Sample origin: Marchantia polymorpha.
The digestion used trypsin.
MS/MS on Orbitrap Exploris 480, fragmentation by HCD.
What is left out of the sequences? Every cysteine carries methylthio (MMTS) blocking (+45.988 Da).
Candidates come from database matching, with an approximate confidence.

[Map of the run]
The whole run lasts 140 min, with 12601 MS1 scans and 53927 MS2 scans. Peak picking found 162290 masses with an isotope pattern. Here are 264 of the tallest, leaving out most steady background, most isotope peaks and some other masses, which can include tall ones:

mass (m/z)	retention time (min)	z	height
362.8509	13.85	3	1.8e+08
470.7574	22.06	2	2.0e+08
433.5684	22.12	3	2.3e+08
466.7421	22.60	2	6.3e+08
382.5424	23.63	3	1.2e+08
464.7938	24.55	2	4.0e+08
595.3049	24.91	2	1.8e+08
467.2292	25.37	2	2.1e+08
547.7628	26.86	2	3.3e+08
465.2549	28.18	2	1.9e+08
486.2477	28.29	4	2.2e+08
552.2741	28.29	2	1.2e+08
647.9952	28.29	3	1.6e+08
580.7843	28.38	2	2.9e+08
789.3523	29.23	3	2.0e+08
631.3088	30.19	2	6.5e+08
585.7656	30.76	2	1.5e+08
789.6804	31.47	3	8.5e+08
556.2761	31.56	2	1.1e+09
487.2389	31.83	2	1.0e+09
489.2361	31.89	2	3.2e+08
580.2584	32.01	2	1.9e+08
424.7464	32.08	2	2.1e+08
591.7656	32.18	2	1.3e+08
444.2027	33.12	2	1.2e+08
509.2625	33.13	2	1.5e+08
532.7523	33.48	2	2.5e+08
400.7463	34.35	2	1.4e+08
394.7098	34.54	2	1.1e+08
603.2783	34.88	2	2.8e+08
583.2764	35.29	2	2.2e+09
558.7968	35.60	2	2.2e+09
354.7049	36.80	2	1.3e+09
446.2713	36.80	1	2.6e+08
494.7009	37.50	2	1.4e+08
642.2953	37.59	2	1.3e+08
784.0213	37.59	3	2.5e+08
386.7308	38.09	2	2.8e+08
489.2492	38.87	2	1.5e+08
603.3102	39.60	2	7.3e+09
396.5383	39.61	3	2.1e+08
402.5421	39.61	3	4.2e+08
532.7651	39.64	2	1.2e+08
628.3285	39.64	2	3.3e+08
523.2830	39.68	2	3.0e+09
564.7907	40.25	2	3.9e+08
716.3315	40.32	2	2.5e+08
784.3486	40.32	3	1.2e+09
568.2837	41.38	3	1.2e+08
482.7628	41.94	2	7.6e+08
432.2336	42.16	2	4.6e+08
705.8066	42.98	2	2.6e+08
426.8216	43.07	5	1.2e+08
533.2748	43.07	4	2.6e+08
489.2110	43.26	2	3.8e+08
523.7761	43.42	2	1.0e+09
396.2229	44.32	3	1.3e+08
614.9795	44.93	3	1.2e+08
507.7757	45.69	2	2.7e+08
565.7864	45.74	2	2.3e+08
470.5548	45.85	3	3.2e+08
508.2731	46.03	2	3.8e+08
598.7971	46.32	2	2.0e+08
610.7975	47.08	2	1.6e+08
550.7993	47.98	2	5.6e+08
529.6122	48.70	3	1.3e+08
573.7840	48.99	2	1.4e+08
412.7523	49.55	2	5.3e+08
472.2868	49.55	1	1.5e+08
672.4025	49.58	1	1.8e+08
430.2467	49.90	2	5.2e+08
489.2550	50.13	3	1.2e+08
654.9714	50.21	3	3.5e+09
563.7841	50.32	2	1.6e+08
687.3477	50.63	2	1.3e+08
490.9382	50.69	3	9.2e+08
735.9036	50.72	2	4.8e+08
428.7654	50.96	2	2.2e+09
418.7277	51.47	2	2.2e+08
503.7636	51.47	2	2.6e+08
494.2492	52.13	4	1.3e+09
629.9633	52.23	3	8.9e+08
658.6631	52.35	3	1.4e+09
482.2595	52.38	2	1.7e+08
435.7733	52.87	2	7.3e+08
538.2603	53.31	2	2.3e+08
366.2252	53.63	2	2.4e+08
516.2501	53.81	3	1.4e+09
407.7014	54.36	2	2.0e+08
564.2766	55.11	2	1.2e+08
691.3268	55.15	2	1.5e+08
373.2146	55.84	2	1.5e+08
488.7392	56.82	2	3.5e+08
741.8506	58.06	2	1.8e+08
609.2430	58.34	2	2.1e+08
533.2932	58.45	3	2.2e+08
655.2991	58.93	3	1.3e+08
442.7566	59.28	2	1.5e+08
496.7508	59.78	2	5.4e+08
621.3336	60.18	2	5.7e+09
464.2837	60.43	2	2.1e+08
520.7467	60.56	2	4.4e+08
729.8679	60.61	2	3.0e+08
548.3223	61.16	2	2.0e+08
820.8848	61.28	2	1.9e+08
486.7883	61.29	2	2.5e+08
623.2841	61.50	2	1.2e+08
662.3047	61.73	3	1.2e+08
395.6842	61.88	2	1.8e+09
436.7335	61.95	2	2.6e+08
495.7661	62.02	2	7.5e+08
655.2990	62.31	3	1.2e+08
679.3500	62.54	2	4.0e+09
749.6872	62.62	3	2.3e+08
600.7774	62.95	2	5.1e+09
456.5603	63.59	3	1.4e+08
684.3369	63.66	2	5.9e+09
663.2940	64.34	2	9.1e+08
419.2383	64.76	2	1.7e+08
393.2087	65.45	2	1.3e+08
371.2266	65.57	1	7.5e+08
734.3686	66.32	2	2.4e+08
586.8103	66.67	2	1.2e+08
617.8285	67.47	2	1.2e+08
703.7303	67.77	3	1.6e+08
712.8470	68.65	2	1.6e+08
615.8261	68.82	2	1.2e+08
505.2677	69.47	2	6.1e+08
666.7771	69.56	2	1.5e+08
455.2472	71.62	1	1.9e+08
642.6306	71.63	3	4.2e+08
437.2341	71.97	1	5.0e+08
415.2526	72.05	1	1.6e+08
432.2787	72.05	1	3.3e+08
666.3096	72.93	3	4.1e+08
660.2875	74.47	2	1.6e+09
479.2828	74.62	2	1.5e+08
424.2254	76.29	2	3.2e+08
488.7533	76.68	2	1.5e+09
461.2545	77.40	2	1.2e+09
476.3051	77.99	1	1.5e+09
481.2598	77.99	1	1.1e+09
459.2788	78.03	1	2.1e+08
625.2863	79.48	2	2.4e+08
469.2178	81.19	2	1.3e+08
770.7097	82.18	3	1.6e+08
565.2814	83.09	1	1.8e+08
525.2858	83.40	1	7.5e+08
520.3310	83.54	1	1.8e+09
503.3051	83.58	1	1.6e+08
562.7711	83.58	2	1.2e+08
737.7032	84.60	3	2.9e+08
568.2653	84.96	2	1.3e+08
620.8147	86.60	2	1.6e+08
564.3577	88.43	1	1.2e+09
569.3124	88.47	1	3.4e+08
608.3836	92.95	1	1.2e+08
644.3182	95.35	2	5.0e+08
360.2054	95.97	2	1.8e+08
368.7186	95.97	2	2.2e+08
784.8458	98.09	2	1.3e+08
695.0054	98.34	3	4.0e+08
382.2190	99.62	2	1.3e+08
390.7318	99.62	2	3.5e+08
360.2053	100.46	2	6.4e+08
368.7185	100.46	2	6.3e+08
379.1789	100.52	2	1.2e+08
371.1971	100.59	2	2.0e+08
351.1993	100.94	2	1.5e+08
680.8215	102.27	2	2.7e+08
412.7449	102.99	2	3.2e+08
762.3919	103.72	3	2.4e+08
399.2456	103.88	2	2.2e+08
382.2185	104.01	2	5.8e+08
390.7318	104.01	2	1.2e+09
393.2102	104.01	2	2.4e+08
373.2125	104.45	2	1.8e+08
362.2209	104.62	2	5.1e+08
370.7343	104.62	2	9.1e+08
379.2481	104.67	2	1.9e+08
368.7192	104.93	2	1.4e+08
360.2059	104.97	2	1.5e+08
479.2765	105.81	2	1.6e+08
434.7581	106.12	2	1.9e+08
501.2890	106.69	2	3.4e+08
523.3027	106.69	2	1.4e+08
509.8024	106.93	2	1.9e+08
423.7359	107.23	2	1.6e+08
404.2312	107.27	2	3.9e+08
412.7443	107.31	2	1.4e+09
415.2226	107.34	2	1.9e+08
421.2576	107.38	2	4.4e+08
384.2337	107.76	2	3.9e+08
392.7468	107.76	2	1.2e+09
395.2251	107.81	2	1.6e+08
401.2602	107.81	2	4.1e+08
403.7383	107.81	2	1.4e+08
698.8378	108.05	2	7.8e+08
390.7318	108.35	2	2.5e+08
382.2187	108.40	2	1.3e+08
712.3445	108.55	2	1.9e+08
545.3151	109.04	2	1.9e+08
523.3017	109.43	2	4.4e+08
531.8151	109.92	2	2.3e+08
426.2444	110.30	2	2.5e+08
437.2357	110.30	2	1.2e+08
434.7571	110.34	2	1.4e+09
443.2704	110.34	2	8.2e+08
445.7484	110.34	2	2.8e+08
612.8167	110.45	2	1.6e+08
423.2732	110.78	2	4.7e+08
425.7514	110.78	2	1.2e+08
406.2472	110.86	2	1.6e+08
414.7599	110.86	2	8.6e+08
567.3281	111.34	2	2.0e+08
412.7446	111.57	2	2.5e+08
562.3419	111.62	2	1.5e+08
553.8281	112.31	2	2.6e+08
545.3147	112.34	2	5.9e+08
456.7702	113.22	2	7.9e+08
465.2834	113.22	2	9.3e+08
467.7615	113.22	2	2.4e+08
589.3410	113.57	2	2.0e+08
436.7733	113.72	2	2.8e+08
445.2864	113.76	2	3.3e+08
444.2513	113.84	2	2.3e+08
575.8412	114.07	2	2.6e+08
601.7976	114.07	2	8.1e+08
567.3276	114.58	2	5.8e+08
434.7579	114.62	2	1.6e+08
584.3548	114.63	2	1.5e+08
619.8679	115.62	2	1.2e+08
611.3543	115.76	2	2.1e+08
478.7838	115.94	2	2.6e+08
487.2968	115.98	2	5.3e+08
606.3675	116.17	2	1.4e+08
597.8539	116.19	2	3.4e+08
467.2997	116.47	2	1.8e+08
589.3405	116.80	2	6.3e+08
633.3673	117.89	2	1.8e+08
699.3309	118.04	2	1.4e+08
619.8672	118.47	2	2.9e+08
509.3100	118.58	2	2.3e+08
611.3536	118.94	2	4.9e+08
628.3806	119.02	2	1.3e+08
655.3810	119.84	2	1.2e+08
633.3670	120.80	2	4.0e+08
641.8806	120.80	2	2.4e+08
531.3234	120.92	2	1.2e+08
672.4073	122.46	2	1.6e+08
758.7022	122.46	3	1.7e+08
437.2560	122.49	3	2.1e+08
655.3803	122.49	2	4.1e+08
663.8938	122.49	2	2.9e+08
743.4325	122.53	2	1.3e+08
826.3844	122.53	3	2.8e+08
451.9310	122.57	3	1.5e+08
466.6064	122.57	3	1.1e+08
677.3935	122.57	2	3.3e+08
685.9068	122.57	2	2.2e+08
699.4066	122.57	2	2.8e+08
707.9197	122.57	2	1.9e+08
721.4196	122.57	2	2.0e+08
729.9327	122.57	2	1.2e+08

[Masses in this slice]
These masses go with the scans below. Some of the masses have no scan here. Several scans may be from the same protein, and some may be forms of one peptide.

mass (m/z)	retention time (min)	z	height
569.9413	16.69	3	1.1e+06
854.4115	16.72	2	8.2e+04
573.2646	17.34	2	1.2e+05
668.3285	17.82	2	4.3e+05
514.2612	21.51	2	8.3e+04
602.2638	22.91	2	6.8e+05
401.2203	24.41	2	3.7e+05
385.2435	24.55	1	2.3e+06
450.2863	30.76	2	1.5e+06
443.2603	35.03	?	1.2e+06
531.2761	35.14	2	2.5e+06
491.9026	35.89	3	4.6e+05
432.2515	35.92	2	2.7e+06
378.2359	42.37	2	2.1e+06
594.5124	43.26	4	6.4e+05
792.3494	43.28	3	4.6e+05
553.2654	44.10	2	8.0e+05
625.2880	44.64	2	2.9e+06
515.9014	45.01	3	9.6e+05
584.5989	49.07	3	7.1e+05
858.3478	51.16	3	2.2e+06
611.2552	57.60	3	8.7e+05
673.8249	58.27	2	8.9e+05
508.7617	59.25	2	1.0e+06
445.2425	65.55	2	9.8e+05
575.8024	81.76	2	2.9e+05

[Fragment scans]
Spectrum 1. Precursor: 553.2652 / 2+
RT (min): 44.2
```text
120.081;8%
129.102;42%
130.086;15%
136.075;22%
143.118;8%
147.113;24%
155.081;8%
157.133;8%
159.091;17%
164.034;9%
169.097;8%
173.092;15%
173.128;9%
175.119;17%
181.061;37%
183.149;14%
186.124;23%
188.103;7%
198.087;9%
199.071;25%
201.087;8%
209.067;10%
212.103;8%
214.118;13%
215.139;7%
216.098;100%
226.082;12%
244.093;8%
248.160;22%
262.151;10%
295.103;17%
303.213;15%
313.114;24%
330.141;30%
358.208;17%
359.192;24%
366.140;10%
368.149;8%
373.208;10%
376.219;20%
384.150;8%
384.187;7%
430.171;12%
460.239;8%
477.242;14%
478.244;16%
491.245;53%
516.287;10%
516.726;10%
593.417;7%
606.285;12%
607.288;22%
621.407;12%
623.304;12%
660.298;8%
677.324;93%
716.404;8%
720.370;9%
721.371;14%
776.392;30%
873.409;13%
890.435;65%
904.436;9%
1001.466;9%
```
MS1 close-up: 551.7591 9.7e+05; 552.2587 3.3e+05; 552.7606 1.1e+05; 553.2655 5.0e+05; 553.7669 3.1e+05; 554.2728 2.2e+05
Assignments: b2 at 216.098, y5 at 677.324, y7 at 890.435, y4 at 491.245, y1-H2O at 129.102, b3 at 330.141, y6 at 776.392, b2-NH3 at 199.071, y1 at 147.113, y3-NH3 at 359.192, b3-NH3 at 313.114, int(NV-CO) at 186.124, y2 at 248.160, y3 at 376.219, imm(W) at 159.091, y3-H2O at 358.208, y1-NH3 at 130.086, y7-NH3 at 873.409, int(NV) at 214.118, int(WDQ) at 430.171, b2-H2O at 198.087, y8-NH3 at 1001.466, int(DQ) at 244.093, y5-NH3 at 660.298, a2 at 188.103
Call: SQNVWDQTK
P(correct): 99%

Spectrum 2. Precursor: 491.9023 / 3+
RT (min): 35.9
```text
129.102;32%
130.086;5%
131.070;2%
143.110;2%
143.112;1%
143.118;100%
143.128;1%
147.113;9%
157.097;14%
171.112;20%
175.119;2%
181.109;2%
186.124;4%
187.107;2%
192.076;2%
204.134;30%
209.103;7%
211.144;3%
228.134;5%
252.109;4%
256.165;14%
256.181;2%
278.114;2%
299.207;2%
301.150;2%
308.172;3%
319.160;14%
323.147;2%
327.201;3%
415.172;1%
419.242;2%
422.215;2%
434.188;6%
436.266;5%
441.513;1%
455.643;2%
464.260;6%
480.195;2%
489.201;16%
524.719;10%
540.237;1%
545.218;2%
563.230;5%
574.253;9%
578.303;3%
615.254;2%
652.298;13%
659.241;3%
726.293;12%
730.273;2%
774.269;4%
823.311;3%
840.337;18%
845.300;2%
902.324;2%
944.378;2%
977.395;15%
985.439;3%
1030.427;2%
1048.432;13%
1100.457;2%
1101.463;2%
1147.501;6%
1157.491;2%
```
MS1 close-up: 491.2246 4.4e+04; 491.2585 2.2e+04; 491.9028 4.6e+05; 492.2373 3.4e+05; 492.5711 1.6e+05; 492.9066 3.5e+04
Assignments: a2 at 143.118, y1-H2O at 129.102, y2 at 204.134, b2 at 171.112, y7 at 840.337, y8^2+ at 489.201, y8 at 977.395, int(VG) at 157.097, int(VGV) at 256.165, y3 at 319.160, y9 at 1048.432, y12^2+ at 652.298, y6 at 726.293, y9^2+ at 524.719, y1 at 147.113, y10^2+ at 574.253, int(AH) at 209.103, y10 at 1147.501, y4 at 434.188, b3 at 228.134, y1-NH3 at 130.086, y5 at 563.230, y2-H2O at 186.124, int(HN) at 252.109, int(VAH) at 308.172, y7-NH3 at 823.311, b4 at 327.201, int(VAHN) at 422.215, int(AH-CO) at 181.109, y8-H2O^2+ at 480.195, int(AHN) at 323.147, y9-H2O at 1030.427, y5-H2O at 545.218, y3-H2O at 301.150, y2-NH3 at 187.107, a4 at 299.207, int(NY) at 278.114, int(HNY) at 415.172
Call: AVGVVAHNYEDDGK
P(correct): 99%

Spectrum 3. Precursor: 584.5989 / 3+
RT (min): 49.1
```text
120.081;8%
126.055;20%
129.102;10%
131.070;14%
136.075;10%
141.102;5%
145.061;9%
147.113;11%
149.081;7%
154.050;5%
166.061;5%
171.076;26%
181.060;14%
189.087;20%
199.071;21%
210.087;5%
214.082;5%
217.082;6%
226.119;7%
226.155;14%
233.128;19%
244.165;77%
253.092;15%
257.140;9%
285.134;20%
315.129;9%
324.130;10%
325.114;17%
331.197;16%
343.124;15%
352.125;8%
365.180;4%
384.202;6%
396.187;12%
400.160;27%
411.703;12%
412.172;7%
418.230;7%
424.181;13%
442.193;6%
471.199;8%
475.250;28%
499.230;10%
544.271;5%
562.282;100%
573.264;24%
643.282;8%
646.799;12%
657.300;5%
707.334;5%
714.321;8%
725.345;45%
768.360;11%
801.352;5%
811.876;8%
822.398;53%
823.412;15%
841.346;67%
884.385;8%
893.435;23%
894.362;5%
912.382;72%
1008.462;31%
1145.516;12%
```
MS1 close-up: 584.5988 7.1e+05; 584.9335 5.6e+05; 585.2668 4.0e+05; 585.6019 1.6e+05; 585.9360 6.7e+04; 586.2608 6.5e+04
Assignments: y6 at 562.282, y2 at 244.165, b9-H2O at 912.382, b8-H2O at 841.346, y8 at 822.398, y7 at 725.345, y10 at 1008.462, y5 at 475.250, int(FHD) at 400.160, y11^2+ at 573.264, y9 at 893.435, b2-H2O at 199.071, int(FH) at 285.134, a2 at 189.087, y3 at 331.197, b4-H2O at 343.124, int(HD) at 253.092, y2-H2O at 226.155, y11 at 1145.516, y12^2+ at 646.799, y8^2+ at 411.703, y15^2+ at 768.360, y1 at 147.113, int(HDA) at 324.130, imm(Y) at 136.075, y1-H2O at 129.102, int(VFHD) at 499.230, int(FH-CO) at 257.140, int(SG) at 145.061, y16^2+ at 811.876, imm(F) at 120.081, int(FHDA) at 471.199, y4 at 418.230, int(VFH) at 384.202, b5-H2O at 442.193, b2 at 217.082, y7-H2O at 707.334, y6-H2O at 544.271
Call: ESGSVFHDAPYSGSSPK
P(correct): 99%

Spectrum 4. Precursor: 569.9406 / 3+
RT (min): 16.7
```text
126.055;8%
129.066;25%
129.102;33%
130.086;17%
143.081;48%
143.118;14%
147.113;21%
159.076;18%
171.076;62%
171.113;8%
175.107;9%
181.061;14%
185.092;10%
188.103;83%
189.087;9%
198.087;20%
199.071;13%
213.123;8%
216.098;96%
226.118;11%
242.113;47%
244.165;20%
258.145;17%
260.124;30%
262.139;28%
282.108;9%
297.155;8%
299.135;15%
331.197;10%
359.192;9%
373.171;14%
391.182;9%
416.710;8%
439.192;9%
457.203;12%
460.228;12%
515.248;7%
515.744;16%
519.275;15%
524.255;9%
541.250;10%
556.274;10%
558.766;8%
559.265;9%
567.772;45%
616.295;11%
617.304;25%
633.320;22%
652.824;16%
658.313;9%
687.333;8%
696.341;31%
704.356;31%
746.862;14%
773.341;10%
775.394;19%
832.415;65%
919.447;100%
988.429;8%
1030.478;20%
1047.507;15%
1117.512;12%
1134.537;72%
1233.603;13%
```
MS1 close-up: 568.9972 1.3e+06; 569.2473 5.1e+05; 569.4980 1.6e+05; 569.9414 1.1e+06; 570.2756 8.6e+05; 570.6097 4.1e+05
Assignments: y9 at 919.447, b2 at 216.098, a2 at 188.103, y11 at 1134.537, y8 at 832.415, int(TS-H2O) at 171.076, int(AA) at 143.081, int(TSA-H2O) at 242.113, y11^2+ at 567.772, y1-H2O at 129.102, y14^2+ at 696.341, y6 at 704.356, int(TSA) at 260.124, y2 at 262.139, y12^2+ at 617.304, int(GA) at 129.066, y5 at 633.320, y1 at 147.113, b2-H2O at 198.087, y10-NH3 at 1030.478, y7 at 775.394, int(SA) at 159.076, int(KE) at 258.145, y1-NH3 at 130.086, y13^2+ at 652.824, y10-NH3^2+ at 515.744, y4 at 519.275, y10 at 1047.507, b3-H2O at 299.135, y3-H2O at 373.171, int(AV-CO) at 143.118, y15^2+ at 746.862, y12 at 1233.603, b2-NH3 at 199.071, y9^2+ at 460.228, b5-H2O at 457.203, y11-NH3 at 1117.512, y5-NH3 at 616.295, b6-H2O at 556.274, y3 at 391.182, int(TS) at 189.087, y10^2+ at 524.255, y11-NH3^2+ at 559.265, int(TSAV) at 359.192, y8^2+ at 416.710, int(AV) at 171.113, y6-NH3 at 687.333, y11-H2O^2+ at 558.766, y10-H2O^2+ at 515.248
Call: NTTSAVSQSGAANKEDK
P(correct): 99%

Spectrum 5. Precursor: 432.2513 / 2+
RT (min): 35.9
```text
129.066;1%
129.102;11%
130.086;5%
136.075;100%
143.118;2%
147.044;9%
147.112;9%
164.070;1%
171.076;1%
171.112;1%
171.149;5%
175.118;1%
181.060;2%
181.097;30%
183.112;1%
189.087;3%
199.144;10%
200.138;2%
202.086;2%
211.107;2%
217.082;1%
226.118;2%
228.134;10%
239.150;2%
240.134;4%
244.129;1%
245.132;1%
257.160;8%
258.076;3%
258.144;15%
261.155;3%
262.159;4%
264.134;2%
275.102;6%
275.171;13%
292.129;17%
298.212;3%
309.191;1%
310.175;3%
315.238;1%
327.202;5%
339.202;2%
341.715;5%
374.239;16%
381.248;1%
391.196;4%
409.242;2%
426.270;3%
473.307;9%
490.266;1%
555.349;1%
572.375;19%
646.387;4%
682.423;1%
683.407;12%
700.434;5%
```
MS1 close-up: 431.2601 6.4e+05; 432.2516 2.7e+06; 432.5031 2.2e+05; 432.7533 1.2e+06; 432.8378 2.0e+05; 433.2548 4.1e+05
Assignments: imm(Y) at 136.075, y5 at 572.375, b2 at 292.129, y3 at 374.239, y2-NH3 at 258.144, y2 at 275.171, y6-NH3 at 683.407, y1-H2O at 129.102, int(VV) at 199.144, int(QV) at 228.134, y1 at 147.112, y4 at 473.307, y2-H2O at 257.160, b2-NH3 at 275.102, int(QVV) at 327.202, int(VV-CO) at 171.149, y6 at 700.434, y1-NH3 at 130.086, b3 at 391.196, int(VVV) at 298.212, int(QVVV) at 426.270, int(QV-CO) at 200.138, a2 at 264.134, b4 at 490.266, y5-NH3 at 555.349
Call: YQVVVQK
P(correct): 99%

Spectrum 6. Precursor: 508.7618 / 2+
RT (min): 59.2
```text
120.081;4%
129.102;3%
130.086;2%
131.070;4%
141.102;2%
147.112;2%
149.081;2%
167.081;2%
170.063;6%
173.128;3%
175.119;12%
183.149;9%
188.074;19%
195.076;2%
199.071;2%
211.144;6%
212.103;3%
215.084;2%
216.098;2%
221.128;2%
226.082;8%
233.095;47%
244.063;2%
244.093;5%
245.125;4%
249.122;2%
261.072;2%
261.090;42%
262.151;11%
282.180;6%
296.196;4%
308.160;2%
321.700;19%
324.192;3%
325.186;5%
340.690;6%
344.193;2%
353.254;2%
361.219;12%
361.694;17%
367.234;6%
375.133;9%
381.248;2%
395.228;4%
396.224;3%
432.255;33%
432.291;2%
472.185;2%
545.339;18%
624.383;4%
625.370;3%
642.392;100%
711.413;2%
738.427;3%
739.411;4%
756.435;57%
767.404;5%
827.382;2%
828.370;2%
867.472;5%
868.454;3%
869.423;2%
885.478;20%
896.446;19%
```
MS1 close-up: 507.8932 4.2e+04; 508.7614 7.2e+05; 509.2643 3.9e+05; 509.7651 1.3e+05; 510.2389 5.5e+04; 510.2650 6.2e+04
Assignments: y6 at 642.392, y7 at 756.435, a2 at 233.095, b2 at 261.090, y4 at 432.255, y8 at 885.478, y6^2+ at 321.700, y5 at 545.339, y3 at 361.219, y1 at 175.119, y2 at 262.151, b3 at 375.133, int(PL-CO) at 183.149, int(EN-H2O) at 226.082, int(PLA) at 282.180, int(PL) at 211.144, int(EN) at 244.093, y8-H2O at 867.472, int(NPL) at 325.186, y7-NH3 at 739.411, y6-H2O at 624.383, y2-NH3 at 245.125, y6-NH3 at 625.370, int(NPLA) at 396.224, y8-NH3 at 868.454, int(NP) at 212.103, y7-H2O at 738.427, int(EN-CO) at 216.098, int(PLAV) at 381.248, y3-NH3 at 344.193, b4 at 472.185
Call: MENPLAVSR
P(correct): 99%

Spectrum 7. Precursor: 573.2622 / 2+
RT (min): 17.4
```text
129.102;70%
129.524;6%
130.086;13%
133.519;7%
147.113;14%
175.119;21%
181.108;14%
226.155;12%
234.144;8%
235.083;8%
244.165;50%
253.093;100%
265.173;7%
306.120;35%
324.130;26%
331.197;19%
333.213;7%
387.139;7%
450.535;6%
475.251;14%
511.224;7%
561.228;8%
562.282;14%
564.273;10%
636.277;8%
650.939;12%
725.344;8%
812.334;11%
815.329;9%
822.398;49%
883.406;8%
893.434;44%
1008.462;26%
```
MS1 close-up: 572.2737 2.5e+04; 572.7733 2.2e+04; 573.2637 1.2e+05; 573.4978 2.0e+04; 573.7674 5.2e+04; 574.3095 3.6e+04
Against scan 3, this peptide measures about 606.27 Da lighter. Recurring here: that scan's y2, y3, y5, y6, y7, y8, y9 and y10.
Assignments: b2 at 253.093, y1-H2O at 129.102, y2 at 244.165, y8 at 822.398, y9 at 893.434, b3-H2O at 306.120, b3 at 324.130, y10 at 1008.462, y3 at 331.197, y6 at 562.282, y1 at 147.113, y5 at 475.251, y1-NH3 at 130.086, y2-H2O at 226.155, b8 at 815.329, b2-H2O at 235.083, y7 at 725.344
Call: HDAPYSGSSPK
P(correct): 99%

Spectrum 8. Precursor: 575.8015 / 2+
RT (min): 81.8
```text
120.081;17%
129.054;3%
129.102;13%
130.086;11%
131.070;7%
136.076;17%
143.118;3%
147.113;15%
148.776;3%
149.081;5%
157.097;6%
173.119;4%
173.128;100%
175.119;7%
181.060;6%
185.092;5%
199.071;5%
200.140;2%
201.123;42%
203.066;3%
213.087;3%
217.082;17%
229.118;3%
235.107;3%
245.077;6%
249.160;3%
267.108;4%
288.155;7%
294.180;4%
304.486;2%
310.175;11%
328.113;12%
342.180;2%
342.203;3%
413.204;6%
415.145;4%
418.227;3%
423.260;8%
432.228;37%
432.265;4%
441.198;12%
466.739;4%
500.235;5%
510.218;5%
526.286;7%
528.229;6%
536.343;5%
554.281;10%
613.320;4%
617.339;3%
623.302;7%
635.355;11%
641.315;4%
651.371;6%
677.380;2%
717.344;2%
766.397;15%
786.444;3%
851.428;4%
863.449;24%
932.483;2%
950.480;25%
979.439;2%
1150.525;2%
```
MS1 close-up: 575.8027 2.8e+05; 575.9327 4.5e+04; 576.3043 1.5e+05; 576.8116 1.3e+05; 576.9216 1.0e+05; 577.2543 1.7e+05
Assignments: a2 at 173.128, b2 at 201.123, y7^2+ at 432.228, y8 at 950.480, y7 at 863.449, imm(Y) at 136.076, y1 at 147.113, y6 at 766.397, y1-H2O at 129.102, int(PDD) at 328.113, int(PDDL) at 441.198, y1-NH3 at 130.086, y2 at 310.175, int(PDDLL) at 554.281, y3 at 423.260, b3 at 288.155, int(SP-CO) at 157.097, int(LSPD) at 413.204, y5 at 651.371, int(SP) at 185.092, y4 at 536.343, b5 at 500.235, int(SPDD) at 415.145, y8-H2O^2+ at 466.739, int(DL) at 229.118, int(PD) at 213.087, int(DLL) at 342.203, int(PDDLLY) at 717.344
Call: SLSPDDLLYK
P(correct): 99%

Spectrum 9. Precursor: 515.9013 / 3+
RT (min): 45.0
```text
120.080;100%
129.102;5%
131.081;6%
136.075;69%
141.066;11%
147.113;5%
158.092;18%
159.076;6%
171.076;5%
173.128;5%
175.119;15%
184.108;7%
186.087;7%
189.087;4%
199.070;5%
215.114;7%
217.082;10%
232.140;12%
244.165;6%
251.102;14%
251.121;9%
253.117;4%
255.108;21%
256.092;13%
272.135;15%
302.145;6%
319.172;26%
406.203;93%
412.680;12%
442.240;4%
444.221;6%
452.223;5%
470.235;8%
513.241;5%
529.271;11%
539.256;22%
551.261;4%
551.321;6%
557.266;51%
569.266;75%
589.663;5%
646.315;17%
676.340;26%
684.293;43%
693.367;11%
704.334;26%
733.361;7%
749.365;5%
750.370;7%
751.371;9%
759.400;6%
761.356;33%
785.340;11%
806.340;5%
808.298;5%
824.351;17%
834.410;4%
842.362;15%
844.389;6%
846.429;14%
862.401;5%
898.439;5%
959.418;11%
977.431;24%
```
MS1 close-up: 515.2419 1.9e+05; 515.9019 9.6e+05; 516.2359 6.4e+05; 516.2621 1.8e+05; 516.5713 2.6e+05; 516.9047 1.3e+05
Assignments: imm(F) at 120.080, y4 at 406.203, y5 at 569.266, imm(Y) at 136.075, b5 at 557.266, y6 at 684.293, b7 at 761.356, b6 at 704.334, y3 at 319.172, a6 at 676.340, b9 at 977.431, b5-H2O at 539.256, b2-NH3 at 255.108, y1-NH3 at 158.092, y8-H2O at 824.351, y1 at 175.119, y8 at 842.362, b2 at 272.135, int(YS) at 251.102, y2 at 232.140, y8-H2O^2+ at 412.680, a5 at 529.271, int(GT-H2O) at 141.066, y7 at 785.340, b9-H2O at 959.418, int(TD) at 217.082, b4 at 470.235, a7 at 733.361, y2-NH3 at 215.114, y3-NH3 at 302.145, int(GT) at 159.076, int(GT-CO) at 131.081, b8-H2O at 844.389, int(TD-H2O) at 199.070, b8 at 862.401, b4-H2O at 452.223, int(TS-H2O) at 171.076, y5-H2O at 551.261, a8 at 834.410, a4 at 442.240, int(TS) at 189.087
Call: DRPTSFGTDYSSGR
P(correct): 99%

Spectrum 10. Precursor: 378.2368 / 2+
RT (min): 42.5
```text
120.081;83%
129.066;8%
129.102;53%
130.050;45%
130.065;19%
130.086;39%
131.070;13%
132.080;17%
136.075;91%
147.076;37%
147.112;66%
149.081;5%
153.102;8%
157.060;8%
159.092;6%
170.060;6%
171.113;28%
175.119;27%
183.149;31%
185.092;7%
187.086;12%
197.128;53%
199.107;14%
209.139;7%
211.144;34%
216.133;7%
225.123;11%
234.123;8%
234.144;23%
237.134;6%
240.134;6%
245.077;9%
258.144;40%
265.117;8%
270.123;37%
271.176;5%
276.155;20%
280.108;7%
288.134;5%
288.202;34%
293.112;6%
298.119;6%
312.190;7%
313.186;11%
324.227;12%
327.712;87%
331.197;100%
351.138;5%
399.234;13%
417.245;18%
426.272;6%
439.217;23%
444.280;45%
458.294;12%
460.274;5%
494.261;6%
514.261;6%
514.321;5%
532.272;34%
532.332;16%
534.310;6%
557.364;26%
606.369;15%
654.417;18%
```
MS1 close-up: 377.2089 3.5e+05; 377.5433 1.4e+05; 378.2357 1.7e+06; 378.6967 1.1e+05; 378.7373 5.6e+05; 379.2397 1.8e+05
Assignments: y3 at 331.197, y6^2+ at 327.712, y1 at 147.112, y1-H2O at 129.102, y4 at 444.280, y1-NH3 at 130.086, a2 at 171.113, y5 at 557.364, y2 at 234.144, y6 at 654.417, b2 at 199.107, int(PLL) at 324.227, y3-H2O at 313.186, b3 at 312.190, y2-H2O at 216.133, y4-H2O at 426.272
Call: TPLLPSK
P(correct): 99%

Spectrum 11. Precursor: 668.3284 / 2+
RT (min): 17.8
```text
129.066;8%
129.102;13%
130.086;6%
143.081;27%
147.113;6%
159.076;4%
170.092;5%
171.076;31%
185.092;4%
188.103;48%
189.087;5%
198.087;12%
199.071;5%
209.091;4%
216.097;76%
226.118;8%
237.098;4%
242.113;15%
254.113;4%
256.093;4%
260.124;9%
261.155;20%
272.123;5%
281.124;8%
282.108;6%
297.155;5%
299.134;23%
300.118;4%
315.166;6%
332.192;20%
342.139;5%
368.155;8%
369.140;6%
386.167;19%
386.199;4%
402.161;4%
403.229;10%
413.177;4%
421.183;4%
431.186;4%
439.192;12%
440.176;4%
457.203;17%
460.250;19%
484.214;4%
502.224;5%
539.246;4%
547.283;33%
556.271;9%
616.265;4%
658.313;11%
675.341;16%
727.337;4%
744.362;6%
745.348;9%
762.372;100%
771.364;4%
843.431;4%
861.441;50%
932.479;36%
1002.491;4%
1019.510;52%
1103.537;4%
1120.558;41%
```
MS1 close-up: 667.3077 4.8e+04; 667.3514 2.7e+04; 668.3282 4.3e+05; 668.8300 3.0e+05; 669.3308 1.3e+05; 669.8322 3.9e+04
Compared with scan 4, the neutral mass is about 372.16 Da lighter. The peaks in common include scan 4's b2 and y1. Moved by the same mass: that scan's y5 to 261.155 (y2 here), y6 to 332.192 (y3 here), y7 to 403.229 (y4 here), y8 to 460.250 (y5 here), y9 to 547.283 (y6 here).
Assignments: y8 at 762.372, b2 at 216.097, y11 at 1019.510, y9 at 861.441, a2 at 188.103, y12 at 1120.558, y10 at 932.479, y6 at 547.283, int(TS-H2O) at 171.076, int(AA) at 143.081, b3-H2O at 299.134, y2 at 261.155, y3 at 332.192, b4-H2O at 386.167, y5 at 460.250, b5-H2O at 457.203, y7 at 675.341, int(TSA-H2O) at 242.113, y1-H2O at 129.102, b2-H2O at 198.087, y7-NH3 at 658.313, y4 at 403.229, b6-H2O at 556.271, int(TSA) at 260.124, y8-NH3 at 745.348, int(GA) at 129.066, y1-NH3 at 130.086, y1 at 147.113, y8-H2O at 744.362, y3-NH3 at 315.166, b2-NH3 at 199.071, int(TS) at 189.087, y11-NH3 at 1002.491, y12-NH3 at 1103.537, y4-NH3 at 386.199, y9-H2O at 843.431, int(SA) at 159.076, b8-H2O at 771.364, b3-NH3 at 300.118
Call: NTTSAVSQSGAANK
P(correct): 99%

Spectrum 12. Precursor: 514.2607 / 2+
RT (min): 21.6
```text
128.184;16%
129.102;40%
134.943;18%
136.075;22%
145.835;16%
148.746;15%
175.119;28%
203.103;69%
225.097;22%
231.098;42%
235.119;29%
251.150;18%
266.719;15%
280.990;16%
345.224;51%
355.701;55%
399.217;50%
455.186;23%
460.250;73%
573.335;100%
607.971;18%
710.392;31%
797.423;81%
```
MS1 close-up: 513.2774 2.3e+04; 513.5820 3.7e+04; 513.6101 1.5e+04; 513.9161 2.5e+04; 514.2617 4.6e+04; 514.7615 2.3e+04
Assignments: y5 at 573.335, y7 at 797.423, y4 at 460.250, a2 at 203.103, y6^2+ at 355.701, y3 at 345.224, y7^2+ at 399.217, b2 at 231.098, y6 at 710.392, y1 at 175.119, b4 at 455.186, int(SH) at 225.097, int(HI) at 251.150
Call: TESHIDAVR
P(correct): 99%

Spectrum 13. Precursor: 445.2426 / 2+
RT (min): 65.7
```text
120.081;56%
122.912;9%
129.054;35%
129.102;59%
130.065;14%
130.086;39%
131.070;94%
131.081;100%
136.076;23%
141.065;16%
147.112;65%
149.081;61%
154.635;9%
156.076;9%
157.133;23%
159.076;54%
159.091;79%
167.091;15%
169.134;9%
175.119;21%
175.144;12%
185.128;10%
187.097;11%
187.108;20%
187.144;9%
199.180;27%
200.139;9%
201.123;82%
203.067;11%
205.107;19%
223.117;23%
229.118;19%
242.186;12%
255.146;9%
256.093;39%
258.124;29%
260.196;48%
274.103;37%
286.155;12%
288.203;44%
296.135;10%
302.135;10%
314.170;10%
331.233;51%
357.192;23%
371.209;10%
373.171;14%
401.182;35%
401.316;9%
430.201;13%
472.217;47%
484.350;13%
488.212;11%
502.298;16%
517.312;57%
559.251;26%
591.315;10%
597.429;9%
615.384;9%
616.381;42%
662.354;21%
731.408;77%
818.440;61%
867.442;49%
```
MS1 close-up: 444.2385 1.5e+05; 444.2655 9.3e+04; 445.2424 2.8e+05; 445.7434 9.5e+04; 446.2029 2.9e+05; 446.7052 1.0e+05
Assignments: a2 at 131.081, imm(W) at 159.091, y6 at 731.408, y1 at 147.112, y7 at 818.440, y1-H2O at 129.102, y4 at 517.312, b2 at 159.076, y3 at 331.233, y2 at 260.196, int(DVWA) at 472.217, y5 at 616.381, b3-H2O at 256.093, y1-NH3 at 130.086, b3 at 274.103, int(DVW) at 401.182, int(WA) at 258.124, b5 at 559.251, int(VWA) at 357.192, int(AL-CO) at 157.133, b2-H2O at 141.065, b4 at 373.171, y2-H2O at 242.186, int(VW) at 286.155, int(SDVW) at 488.212, int(SD) at 203.067, int(SDV) at 302.135, int(AL) at 185.128, int(WAL) at 371.209
Call: ASDVWALK
P(correct): 99%

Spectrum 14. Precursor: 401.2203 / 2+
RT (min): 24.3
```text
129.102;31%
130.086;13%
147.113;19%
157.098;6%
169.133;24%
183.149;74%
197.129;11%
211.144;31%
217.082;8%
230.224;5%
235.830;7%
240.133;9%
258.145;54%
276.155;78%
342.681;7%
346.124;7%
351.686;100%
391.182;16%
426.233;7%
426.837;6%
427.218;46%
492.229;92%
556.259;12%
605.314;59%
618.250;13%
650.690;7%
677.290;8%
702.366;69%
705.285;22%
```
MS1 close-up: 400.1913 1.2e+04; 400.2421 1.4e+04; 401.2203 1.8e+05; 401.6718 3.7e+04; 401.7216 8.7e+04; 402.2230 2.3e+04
Assignments: y6^2+ at 351.686, y4 at 492.229, y2 at 276.155, int(PI-CO) at 183.149, y6 at 702.366, y5 at 605.314, y2-H2O at 258.145, int(PITD) at 427.218, y1-H2O at 129.102, int(PI) at 211.144, a2 at 169.133, y1 at 147.113, y3 at 391.182, y1-NH3 at 130.086, int(PITDE) at 556.259, b2 at 197.129, int(TD) at 217.082, y6-H2O^2+ at 342.681, int(TDE) at 346.124
Call: VPITDEK
P(correct): 99%

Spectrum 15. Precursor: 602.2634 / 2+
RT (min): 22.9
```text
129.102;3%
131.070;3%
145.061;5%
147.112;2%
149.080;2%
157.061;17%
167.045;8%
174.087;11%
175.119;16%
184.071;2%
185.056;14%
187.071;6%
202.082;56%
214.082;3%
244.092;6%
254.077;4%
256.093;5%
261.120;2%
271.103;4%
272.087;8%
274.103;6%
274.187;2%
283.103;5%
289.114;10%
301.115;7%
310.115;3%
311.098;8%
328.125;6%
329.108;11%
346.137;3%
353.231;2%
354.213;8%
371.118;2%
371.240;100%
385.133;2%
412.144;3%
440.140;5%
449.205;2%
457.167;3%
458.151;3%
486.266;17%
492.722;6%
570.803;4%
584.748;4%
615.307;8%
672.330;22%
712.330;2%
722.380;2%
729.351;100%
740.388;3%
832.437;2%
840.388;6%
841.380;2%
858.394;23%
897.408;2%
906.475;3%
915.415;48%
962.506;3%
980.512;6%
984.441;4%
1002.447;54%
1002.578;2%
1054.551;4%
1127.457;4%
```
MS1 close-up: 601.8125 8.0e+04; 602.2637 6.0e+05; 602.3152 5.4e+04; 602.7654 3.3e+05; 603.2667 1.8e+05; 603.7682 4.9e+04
Assignments: y7 at 729.351, y3 at 371.240, b2 at 202.082, y10 at 1002.447, y9 at 915.415, y8 at 858.394, y6 at 672.330, y4 at 486.266, y1 at 175.119, b2-NH3 at 185.056, b4-NH3 at 329.108, a2 at 174.087, b3 at 289.114, y3-NH3 at 354.213, b3-NH3 at 272.087, y5 at 615.307, int(GEGG) at 301.115, y8-H2O at 840.388, int(SGE) at 274.103, y10-H2O^2+ at 492.722, b4-H2O at 328.125, int(GE) at 187.071, int(GEG) at 244.092, int(SG) at 145.061, int(SGE-H2O) at 256.093, b3-H2O at 271.103, y10-H2O at 984.441, b5-H2O at 457.167, b4 at 346.137, b5-NH3 at 458.151, y3-H2O at 353.231, y7-NH3 at 712.330, y9-H2O at 897.408, y2 at 274.187, y9-H2O^2+ at 449.205, a3 at 261.120, b2-H2O at 184.071
Call: SNSGEGGEDPVR
P(correct): 99%

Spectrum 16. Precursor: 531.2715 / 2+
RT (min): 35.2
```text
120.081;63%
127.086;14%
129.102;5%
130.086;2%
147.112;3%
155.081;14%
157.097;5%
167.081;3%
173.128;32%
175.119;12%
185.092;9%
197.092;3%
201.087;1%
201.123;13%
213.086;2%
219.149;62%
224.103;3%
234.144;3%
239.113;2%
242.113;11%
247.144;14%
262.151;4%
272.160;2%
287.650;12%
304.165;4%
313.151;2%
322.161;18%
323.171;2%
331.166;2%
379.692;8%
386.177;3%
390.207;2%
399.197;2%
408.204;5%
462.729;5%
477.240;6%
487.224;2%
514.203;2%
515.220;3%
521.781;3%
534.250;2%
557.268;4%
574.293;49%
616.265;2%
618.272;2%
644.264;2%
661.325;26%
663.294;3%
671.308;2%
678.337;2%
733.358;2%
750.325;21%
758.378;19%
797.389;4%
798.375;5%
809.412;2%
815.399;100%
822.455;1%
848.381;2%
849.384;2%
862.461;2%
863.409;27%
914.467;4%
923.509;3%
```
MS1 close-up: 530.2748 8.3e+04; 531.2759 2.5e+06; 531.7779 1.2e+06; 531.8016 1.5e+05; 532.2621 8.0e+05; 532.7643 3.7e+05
Assignments: y8 at 815.399, imm(F) at 120.081, a2 at 219.149, y5 at 574.293, y6 at 661.325, y7 at 758.378, y6-H2O^2+ at 322.161, b2 at 247.144, int(GP-CO) at 127.086, int(GP) at 155.081, y1 at 175.119, y5^2+ at 287.650, int(GPS) at 242.113, int(PS) at 185.092, y7^2+ at 379.692, y4 at 477.240, int(VG) at 157.097, y8-NH3 at 798.375, int(VG-CO) at 129.102, y8^2+ at 408.204, y9 at 914.467, y2 at 262.151, y8-H2O at 797.389, b3 at 304.165, y5-NH3 at 557.268, int(GPS-H2O) at 224.103, int(PS-H2O) at 167.081, int(PSQ) at 313.151, y3 at 390.207, y6^2+ at 331.166, y8-H2O^2+ at 399.197
Call: FVGPSPSQSR
P(correct): 99%
Likely interfering peptide: TVISEETER/2 at m/z 532.27, with b2 at 201.123, y4 at 534.250, y5 at 663.294, y6 at 750.325, y7 at 863.409

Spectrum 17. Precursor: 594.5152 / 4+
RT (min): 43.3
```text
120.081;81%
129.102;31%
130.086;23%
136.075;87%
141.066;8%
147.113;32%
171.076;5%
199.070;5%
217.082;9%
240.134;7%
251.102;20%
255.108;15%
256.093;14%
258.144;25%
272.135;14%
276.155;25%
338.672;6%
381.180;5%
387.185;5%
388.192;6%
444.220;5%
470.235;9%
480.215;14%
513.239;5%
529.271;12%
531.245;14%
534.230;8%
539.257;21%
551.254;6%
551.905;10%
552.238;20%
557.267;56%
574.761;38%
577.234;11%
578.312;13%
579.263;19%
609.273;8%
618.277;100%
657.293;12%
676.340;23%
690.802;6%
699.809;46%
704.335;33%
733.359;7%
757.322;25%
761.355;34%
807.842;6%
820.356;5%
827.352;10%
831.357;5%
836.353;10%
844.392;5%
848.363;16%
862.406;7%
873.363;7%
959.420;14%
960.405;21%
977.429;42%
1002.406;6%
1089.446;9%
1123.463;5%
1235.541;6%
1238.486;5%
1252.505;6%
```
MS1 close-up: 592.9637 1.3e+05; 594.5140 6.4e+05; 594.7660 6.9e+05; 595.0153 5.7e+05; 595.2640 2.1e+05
Against scan 9, this peptide measures about 829.35 Da heavier. The peaks in common include that scan's b2, b4, b5, b6, b7, b8 and b9. Shifted by that mass: that scan's y4 to 1235.541 (y12 here).
Assignments: y12^2+ at 618.277, imm(Y) at 136.075, imm(F) at 120.081, b5 at 557.267, y13^2+ at 699.809, b9 at 977.429, y11^2+ at 574.761, b7 at 761.355, b6 at 704.335, y1 at 147.113, y1-H2O at 129.102, y14^2+ at 757.322, y2-H2O at 258.144, y2 at 276.155, y1-NH3 at 130.086, a6 at 676.340, b5-H2O at 539.257, b9-NH3 at 960.405, int(YS) at 251.102, y5 at 579.263, y8 at 848.363, b2-NH3 at 255.108, b9-H2O^2+ at 480.215, b2 at 272.135, b9-H2O at 959.420, y10^2+ at 531.245, a5 at 529.271, y16^2+ at 836.353, y16-H2O^2+ at 827.352, b4 at 470.235, int(TD) at 217.082, y12-H2O^2+ at 609.273, b8 at 862.406, a7 at 733.359, y13-H2O^2+ at 690.802, y15^2+ at 807.842, y12 at 1235.541, int(SSGR) at 388.192, b10-NH3 at 1123.463, y3-H2O at 387.185, b8-H2O at 844.392, b7^2+ at 381.180, int(TD-H2O) at 199.070
Call: DRPTSFGTDYSSGRPGDSSEEK
P(correct): 99%

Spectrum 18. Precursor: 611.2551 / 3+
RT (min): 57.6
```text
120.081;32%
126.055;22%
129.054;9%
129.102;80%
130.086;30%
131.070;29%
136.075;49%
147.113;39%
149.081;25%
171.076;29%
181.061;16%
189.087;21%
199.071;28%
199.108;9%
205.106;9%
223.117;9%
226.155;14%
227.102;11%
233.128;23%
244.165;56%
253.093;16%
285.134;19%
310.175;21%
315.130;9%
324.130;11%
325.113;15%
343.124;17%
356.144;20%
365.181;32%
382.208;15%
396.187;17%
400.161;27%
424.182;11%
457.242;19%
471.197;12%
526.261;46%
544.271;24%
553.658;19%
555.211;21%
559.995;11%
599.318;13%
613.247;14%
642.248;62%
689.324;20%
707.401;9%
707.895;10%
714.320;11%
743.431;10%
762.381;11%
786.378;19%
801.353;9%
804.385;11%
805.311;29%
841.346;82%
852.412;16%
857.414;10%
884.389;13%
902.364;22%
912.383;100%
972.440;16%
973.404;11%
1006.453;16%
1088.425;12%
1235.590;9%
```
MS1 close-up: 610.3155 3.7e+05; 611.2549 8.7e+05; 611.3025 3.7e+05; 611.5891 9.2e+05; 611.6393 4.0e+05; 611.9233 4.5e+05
Compared with scan 3, the neutral mass is about 79.97 Da heavier. Shared peaks include that scan's y1 and y2. Shifted by that mass: scan 3's y5 to 555.211, y6 to 642.248, y7 to 805.311, y8 to 902.364, y9 to 973.404.
Assignments: b9-H2O at 912.383, b8-H2O at 841.346, y1-H2O at 129.102, y6 at 642.248, y2 at 244.165, imm(Y) at 136.075, y1 at 147.113, imm(F) at 120.081, y1-NH3 at 130.086, y7 at 805.311, b2-H2O at 199.071, int(FHD) at 400.161, y6-H3PO4 at 544.271, y8 at 902.364, y5 at 555.211, a2 at 189.087, int(FH) at 285.134, y5-H3PO4 at 457.242, b4-H2O at 343.124, int(HD) at 253.093, y2-H2O at 226.155, y11^2+ at 613.247, int(FHDA) at 471.197, y10 at 1088.425, y8-H3PO4 at 804.385, int(HDA) at 324.130, y9 at 973.404
Call: ESGSVFHDAPYSGSS(ph)PK
P(correct): 75%
Lower-ranked matches: ESGSVFHDAPYSGS(ph)SPK (20%)

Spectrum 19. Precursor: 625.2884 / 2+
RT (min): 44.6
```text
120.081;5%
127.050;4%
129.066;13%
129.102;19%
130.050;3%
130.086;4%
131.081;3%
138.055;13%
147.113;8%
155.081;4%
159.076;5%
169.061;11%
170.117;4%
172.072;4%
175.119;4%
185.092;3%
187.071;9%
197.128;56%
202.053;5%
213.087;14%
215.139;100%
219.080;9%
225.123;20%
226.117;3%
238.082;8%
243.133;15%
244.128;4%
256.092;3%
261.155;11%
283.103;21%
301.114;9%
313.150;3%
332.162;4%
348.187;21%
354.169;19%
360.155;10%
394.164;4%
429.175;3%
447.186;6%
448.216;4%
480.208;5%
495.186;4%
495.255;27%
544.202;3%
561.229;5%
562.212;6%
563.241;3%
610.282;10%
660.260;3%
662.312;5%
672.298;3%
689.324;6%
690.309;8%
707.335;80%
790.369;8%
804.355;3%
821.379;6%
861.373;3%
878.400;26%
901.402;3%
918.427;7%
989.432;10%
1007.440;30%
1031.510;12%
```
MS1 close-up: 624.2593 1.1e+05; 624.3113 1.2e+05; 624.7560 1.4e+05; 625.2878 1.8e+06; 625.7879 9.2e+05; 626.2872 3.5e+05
Assignments: a2 at 215.139, y6 at 707.335, y9 at 1007.440, y4 at 495.255, y8 at 878.400, y3 at 348.187, int(EGN-H2O) at 283.103, b2-H2O at 225.123, y6^2+ at 354.169, y1-H2O at 129.102, b2 at 243.133, int(PD) at 213.087, y2 at 261.155, int(EG-H2O) at 169.061, y5 at 610.282, int(PDF) at 360.155, int(EG) at 187.071, int(EGN) at 301.114, y6-NH3 at 690.309, y1 at 147.113, y7 at 821.379, y6-H2O at 689.324, int(PDFS) at 447.186, int(PDFSN) at 561.229, imm(F) at 120.081, int(EG-CO) at 159.076, int(GN) at 172.072, y2-NH3 at 244.128, y1-NH3 at 130.086, y7-NH3 at 804.355, y8-NH3 at 861.373, int(PD-CO) at 185.092
Call: EIEGNPDFSNK
P(correct): 99%

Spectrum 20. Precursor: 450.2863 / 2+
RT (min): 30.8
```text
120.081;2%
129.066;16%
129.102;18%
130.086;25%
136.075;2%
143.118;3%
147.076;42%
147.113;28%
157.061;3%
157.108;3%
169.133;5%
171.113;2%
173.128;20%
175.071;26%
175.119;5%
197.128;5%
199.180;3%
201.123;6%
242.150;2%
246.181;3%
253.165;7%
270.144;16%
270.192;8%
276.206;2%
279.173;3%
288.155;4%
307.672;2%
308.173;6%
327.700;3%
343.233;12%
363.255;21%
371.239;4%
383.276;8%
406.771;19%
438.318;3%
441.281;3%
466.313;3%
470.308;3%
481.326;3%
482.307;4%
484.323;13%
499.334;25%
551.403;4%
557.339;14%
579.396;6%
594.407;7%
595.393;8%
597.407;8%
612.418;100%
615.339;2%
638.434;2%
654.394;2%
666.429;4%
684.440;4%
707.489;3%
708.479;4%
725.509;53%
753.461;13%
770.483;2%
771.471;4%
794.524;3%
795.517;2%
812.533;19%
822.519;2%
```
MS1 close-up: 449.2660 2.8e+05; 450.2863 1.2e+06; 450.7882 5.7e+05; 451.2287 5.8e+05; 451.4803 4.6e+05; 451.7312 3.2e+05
Assignments: y5 at 612.418, y6 at 725.509, a2 at 147.076, y1 at 147.113, b2 at 175.071, y1-NH3 at 130.086, y4 at 499.334, y6^2+ at 363.255, int(SI-CO) at 173.128, y7 at 812.533, y7^2+ at 406.771, y1-H2O at 129.102, b3-H2O at 270.144, b5 at 557.339, b7 at 753.461, y3 at 343.233, y5-NH3 at 595.393, int(ILR) at 383.276, int(LR) at 270.192, int(SI) at 201.123, int(PV) at 197.128, int(PV-CO) at 169.133, y6-NH3 at 708.479, b3 at 288.155, y4-NH3 at 482.307, int(SILR) at 470.308, y4-H2O at 481.326, b6^2+ at 327.700, b5^2+ at 279.173, p-H2O^2+ at 441.281, y2 at 246.181, int(LRPV) at 466.313, b2-H2O at 157.061, y7-H2O at 794.524, b6 at 654.394
Call: SSILRPVK
P(correct): 99%

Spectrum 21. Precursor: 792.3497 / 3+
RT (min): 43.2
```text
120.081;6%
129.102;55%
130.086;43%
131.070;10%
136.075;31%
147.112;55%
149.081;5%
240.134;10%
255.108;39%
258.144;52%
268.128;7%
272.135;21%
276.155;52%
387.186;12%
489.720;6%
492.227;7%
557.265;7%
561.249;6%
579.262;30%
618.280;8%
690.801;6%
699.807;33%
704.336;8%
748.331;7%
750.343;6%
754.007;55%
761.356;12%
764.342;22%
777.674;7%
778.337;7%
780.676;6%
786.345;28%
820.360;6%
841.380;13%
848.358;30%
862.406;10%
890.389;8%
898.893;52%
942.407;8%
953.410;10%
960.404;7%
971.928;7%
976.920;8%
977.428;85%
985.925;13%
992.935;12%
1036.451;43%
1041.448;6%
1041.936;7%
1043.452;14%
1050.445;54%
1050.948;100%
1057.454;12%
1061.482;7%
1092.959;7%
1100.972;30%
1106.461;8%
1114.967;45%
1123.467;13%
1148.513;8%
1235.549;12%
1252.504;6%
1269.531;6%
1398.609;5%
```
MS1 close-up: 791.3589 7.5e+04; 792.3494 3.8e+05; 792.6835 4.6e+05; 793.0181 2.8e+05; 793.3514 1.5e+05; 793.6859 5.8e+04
The same neutral mass as scan 17, at another charge and at about the same time. Shared peaks include that scan's b9, y1, y2, y5, y8, y12, y12^2+ and y13^2+.
Assignments: b20^2+ M+1 at 1050.948, b9 at 977.428, y1-H2O at 129.102, y21^3+ at 754.007, y1 at 147.112, b20^2+ at 1050.445, b17^2+ at 898.893, y2 at 276.155, y2-H2O at 258.144, b21^2+ at 1114.967, y1-NH3 at 130.086, b2-NH3 at 255.108, y13^2+ at 699.807, imm(Y) at 136.075, y5 at 579.262, y8 at 848.358, p-H2O^3+ at 786.345, b14^2+ at 764.342, b2 at 272.135, y20-H2O^2+ at 1043.452, b10-NH3 at 1123.467, b19^2+ at 985.925, b16^2+ at 841.380, b7 at 761.356, y12 at 1235.549, y3-H2O at 387.186, b8 at 862.406, y18^2+ at 953.410, b6 at 704.336, b17-NH3^2+ at 890.389, b18^2+ at 942.407, y11 at 1148.513, y12^2+ at 618.280, b19-H2O^2+ at 976.920, b21-NH3^2+ at 1106.461, b20-NH3^2+ at 1041.936, y4 at 492.227, b5 at 557.265, y10 at 1061.482, b9-NH3 at 960.404, y13-H2O^2+ at 690.801, imm(F) at 120.081, y5-H2O at 561.249, b20-H2O^2+ at 1041.448, y13 at 1398.609
Call: DRPTSFGTDYSSGRPGDSSEEK
P(correct): 99%

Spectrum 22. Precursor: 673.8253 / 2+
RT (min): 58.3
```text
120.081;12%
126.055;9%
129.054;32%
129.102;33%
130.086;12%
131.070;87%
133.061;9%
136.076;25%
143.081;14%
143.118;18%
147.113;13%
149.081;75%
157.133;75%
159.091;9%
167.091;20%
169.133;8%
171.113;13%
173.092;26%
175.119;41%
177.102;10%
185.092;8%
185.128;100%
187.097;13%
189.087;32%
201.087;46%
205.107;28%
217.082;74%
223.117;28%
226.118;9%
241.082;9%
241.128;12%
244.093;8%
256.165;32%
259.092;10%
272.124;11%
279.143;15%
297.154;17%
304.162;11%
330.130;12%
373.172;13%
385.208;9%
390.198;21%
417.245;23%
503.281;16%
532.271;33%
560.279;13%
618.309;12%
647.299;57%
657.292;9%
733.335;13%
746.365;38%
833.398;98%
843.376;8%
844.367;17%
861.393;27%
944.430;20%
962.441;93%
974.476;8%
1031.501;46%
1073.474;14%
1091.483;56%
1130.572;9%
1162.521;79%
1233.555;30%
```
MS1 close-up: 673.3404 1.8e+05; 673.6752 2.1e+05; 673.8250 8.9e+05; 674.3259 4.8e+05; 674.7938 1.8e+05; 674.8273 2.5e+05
Assignments: b2 at 185.128, y7 at 833.398, y8 at 962.441, y10 at 1162.521, a2 at 157.133, int(ES) at 217.082, y5 at 647.299, y9 at 1091.483, int(AE) at 201.087, y1 at 175.119, y6 at 746.365, y4 at 532.271, b3 at 256.165, int(ES-CO) at 189.087, y11 at 1233.555, int(AE-CO) at 173.092, y3 at 417.245, y8-H2O at 944.430, int(AA) at 143.081, y9-H2O at 1073.474, int(AEE) at 330.130, int(AAE) at 272.124, y2 at 304.162, int(EE) at 259.092, b4 at 385.208, int(EE-H2O) at 241.082
Call: LAAEESVDDIER
P(correct): 99%

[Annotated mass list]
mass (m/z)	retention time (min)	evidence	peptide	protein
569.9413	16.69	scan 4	NTTSAVSQSGAANKEDK	CCR4-NOT transcription complex subunit 1-like (A0A176WFJ4)
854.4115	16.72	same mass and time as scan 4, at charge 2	NTTSAVSQSGAANKEDK	CCR4-NOT transcription complex subunit 1-like (A0A176WFJ4)
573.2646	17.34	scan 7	HDAPYSGSSPK	S-acyltransferase (A0A176WMR1)
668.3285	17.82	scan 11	NTTSAVSQSGAANK	CCR4-NOT transcription complex subunit 1-like (A0A176WFJ4)
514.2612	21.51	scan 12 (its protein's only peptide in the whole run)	TESHIDAVR	Protein SQS1 (A0A176WLX5) (rests on one peptide)
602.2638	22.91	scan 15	SNSGEGGEDPVR	glutamate synthase (ferredoxin) (A0A176VWF3)
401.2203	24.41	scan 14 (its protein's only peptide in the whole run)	VPITDEK	Tyrosine specific protein phosphatases domain-containing protein (A0AAF6AXD3) (rests on one peptide)
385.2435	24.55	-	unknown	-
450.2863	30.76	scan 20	SSILRPVK	S-acyltransferase (A0A176WMR1)
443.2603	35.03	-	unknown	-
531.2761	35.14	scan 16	FVGPSPSQSR	CCR4-NOT transcription complex subunit 1-like (A0A176WFJ4)
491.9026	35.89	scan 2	AVGVVAHNYEDDGK	AAA+ ATPase domain-containing protein (A0A176VWA3)
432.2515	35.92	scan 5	YQVVVQK	CCR4-NOT transcription complex subunit 1-like (A0A176WFJ4)
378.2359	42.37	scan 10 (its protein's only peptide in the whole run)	TPLLPSK	GATA-type domain-containing protein (A0A176VDS5) (rests on one peptide)
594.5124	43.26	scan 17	DRPTSFGTDYSSGRPGDSSEEK	S-acyltransferase (A0A176WMR1)
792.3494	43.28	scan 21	DRPTSFGTDYSSGRPGDSSEEK	S-acyltransferase (A0A176WMR1)
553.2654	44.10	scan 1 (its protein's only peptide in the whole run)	SQNVWDQTK	Uncharacterized protein (A0A176VHP3) (rests on one peptide)
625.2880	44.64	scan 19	EIEGNPDFSNK	CCR4-NOT transcription complex subunit 1-like (A0A176WFJ4)
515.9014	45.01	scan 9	DRPTSFGTDYSSGR	S-acyltransferase (A0A176WMR1)
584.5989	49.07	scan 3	ESGSVFHDAPYSGSSPK	S-acyltransferase (A0A176WMR1)
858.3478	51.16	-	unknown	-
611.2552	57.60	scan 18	ESGSVFHDAPYSGSS(ph)PK (site uncertain)	S-acyltransferase (A0A176WMR1)
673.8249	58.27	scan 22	LAAEESVDDIER	glutamate synthase (ferredoxin) (A0A176VWF3)
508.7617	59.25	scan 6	MENPLAVSR	S-acyltransferase (A0A176WMR1)
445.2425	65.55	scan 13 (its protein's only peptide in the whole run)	ASDVWALK	Malectin-like domain-containing protein (A0A176VSB2) (rests on one peptide)
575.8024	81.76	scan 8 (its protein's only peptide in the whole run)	SLSPDDLLYK	GS catalytic domain-containing protein (A0AAF6BLV0) (rests on one peptide)

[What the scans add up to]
- Scans 3, 6, 7, 9, 17, 18, 20 and 21: 6 peptides of S-acyltransferase (AXG93_2139s1350, A0A176WMR1). These scans cover residues 535-542, 576-584, 594-615 and 825-841 of its 882 residues.
- Scans 4, 5, 11, 16 and 19: 5 peptides of CCR4-NOT transcription complex subunit 1-like (AXG93_4421s1330, A0A176WFJ4). These scans cover residues 880-889, 1252-1262, 1714-1720 and 1905-1921 of its 2498 residues.
- Scans 15 and 22: 2 peptides of glutamate synthase (ferredoxin) (AXG93_3217s1470, A0A176VWF3). These scans cover residues 261-272 and 1021-1032 of its 1641 residues.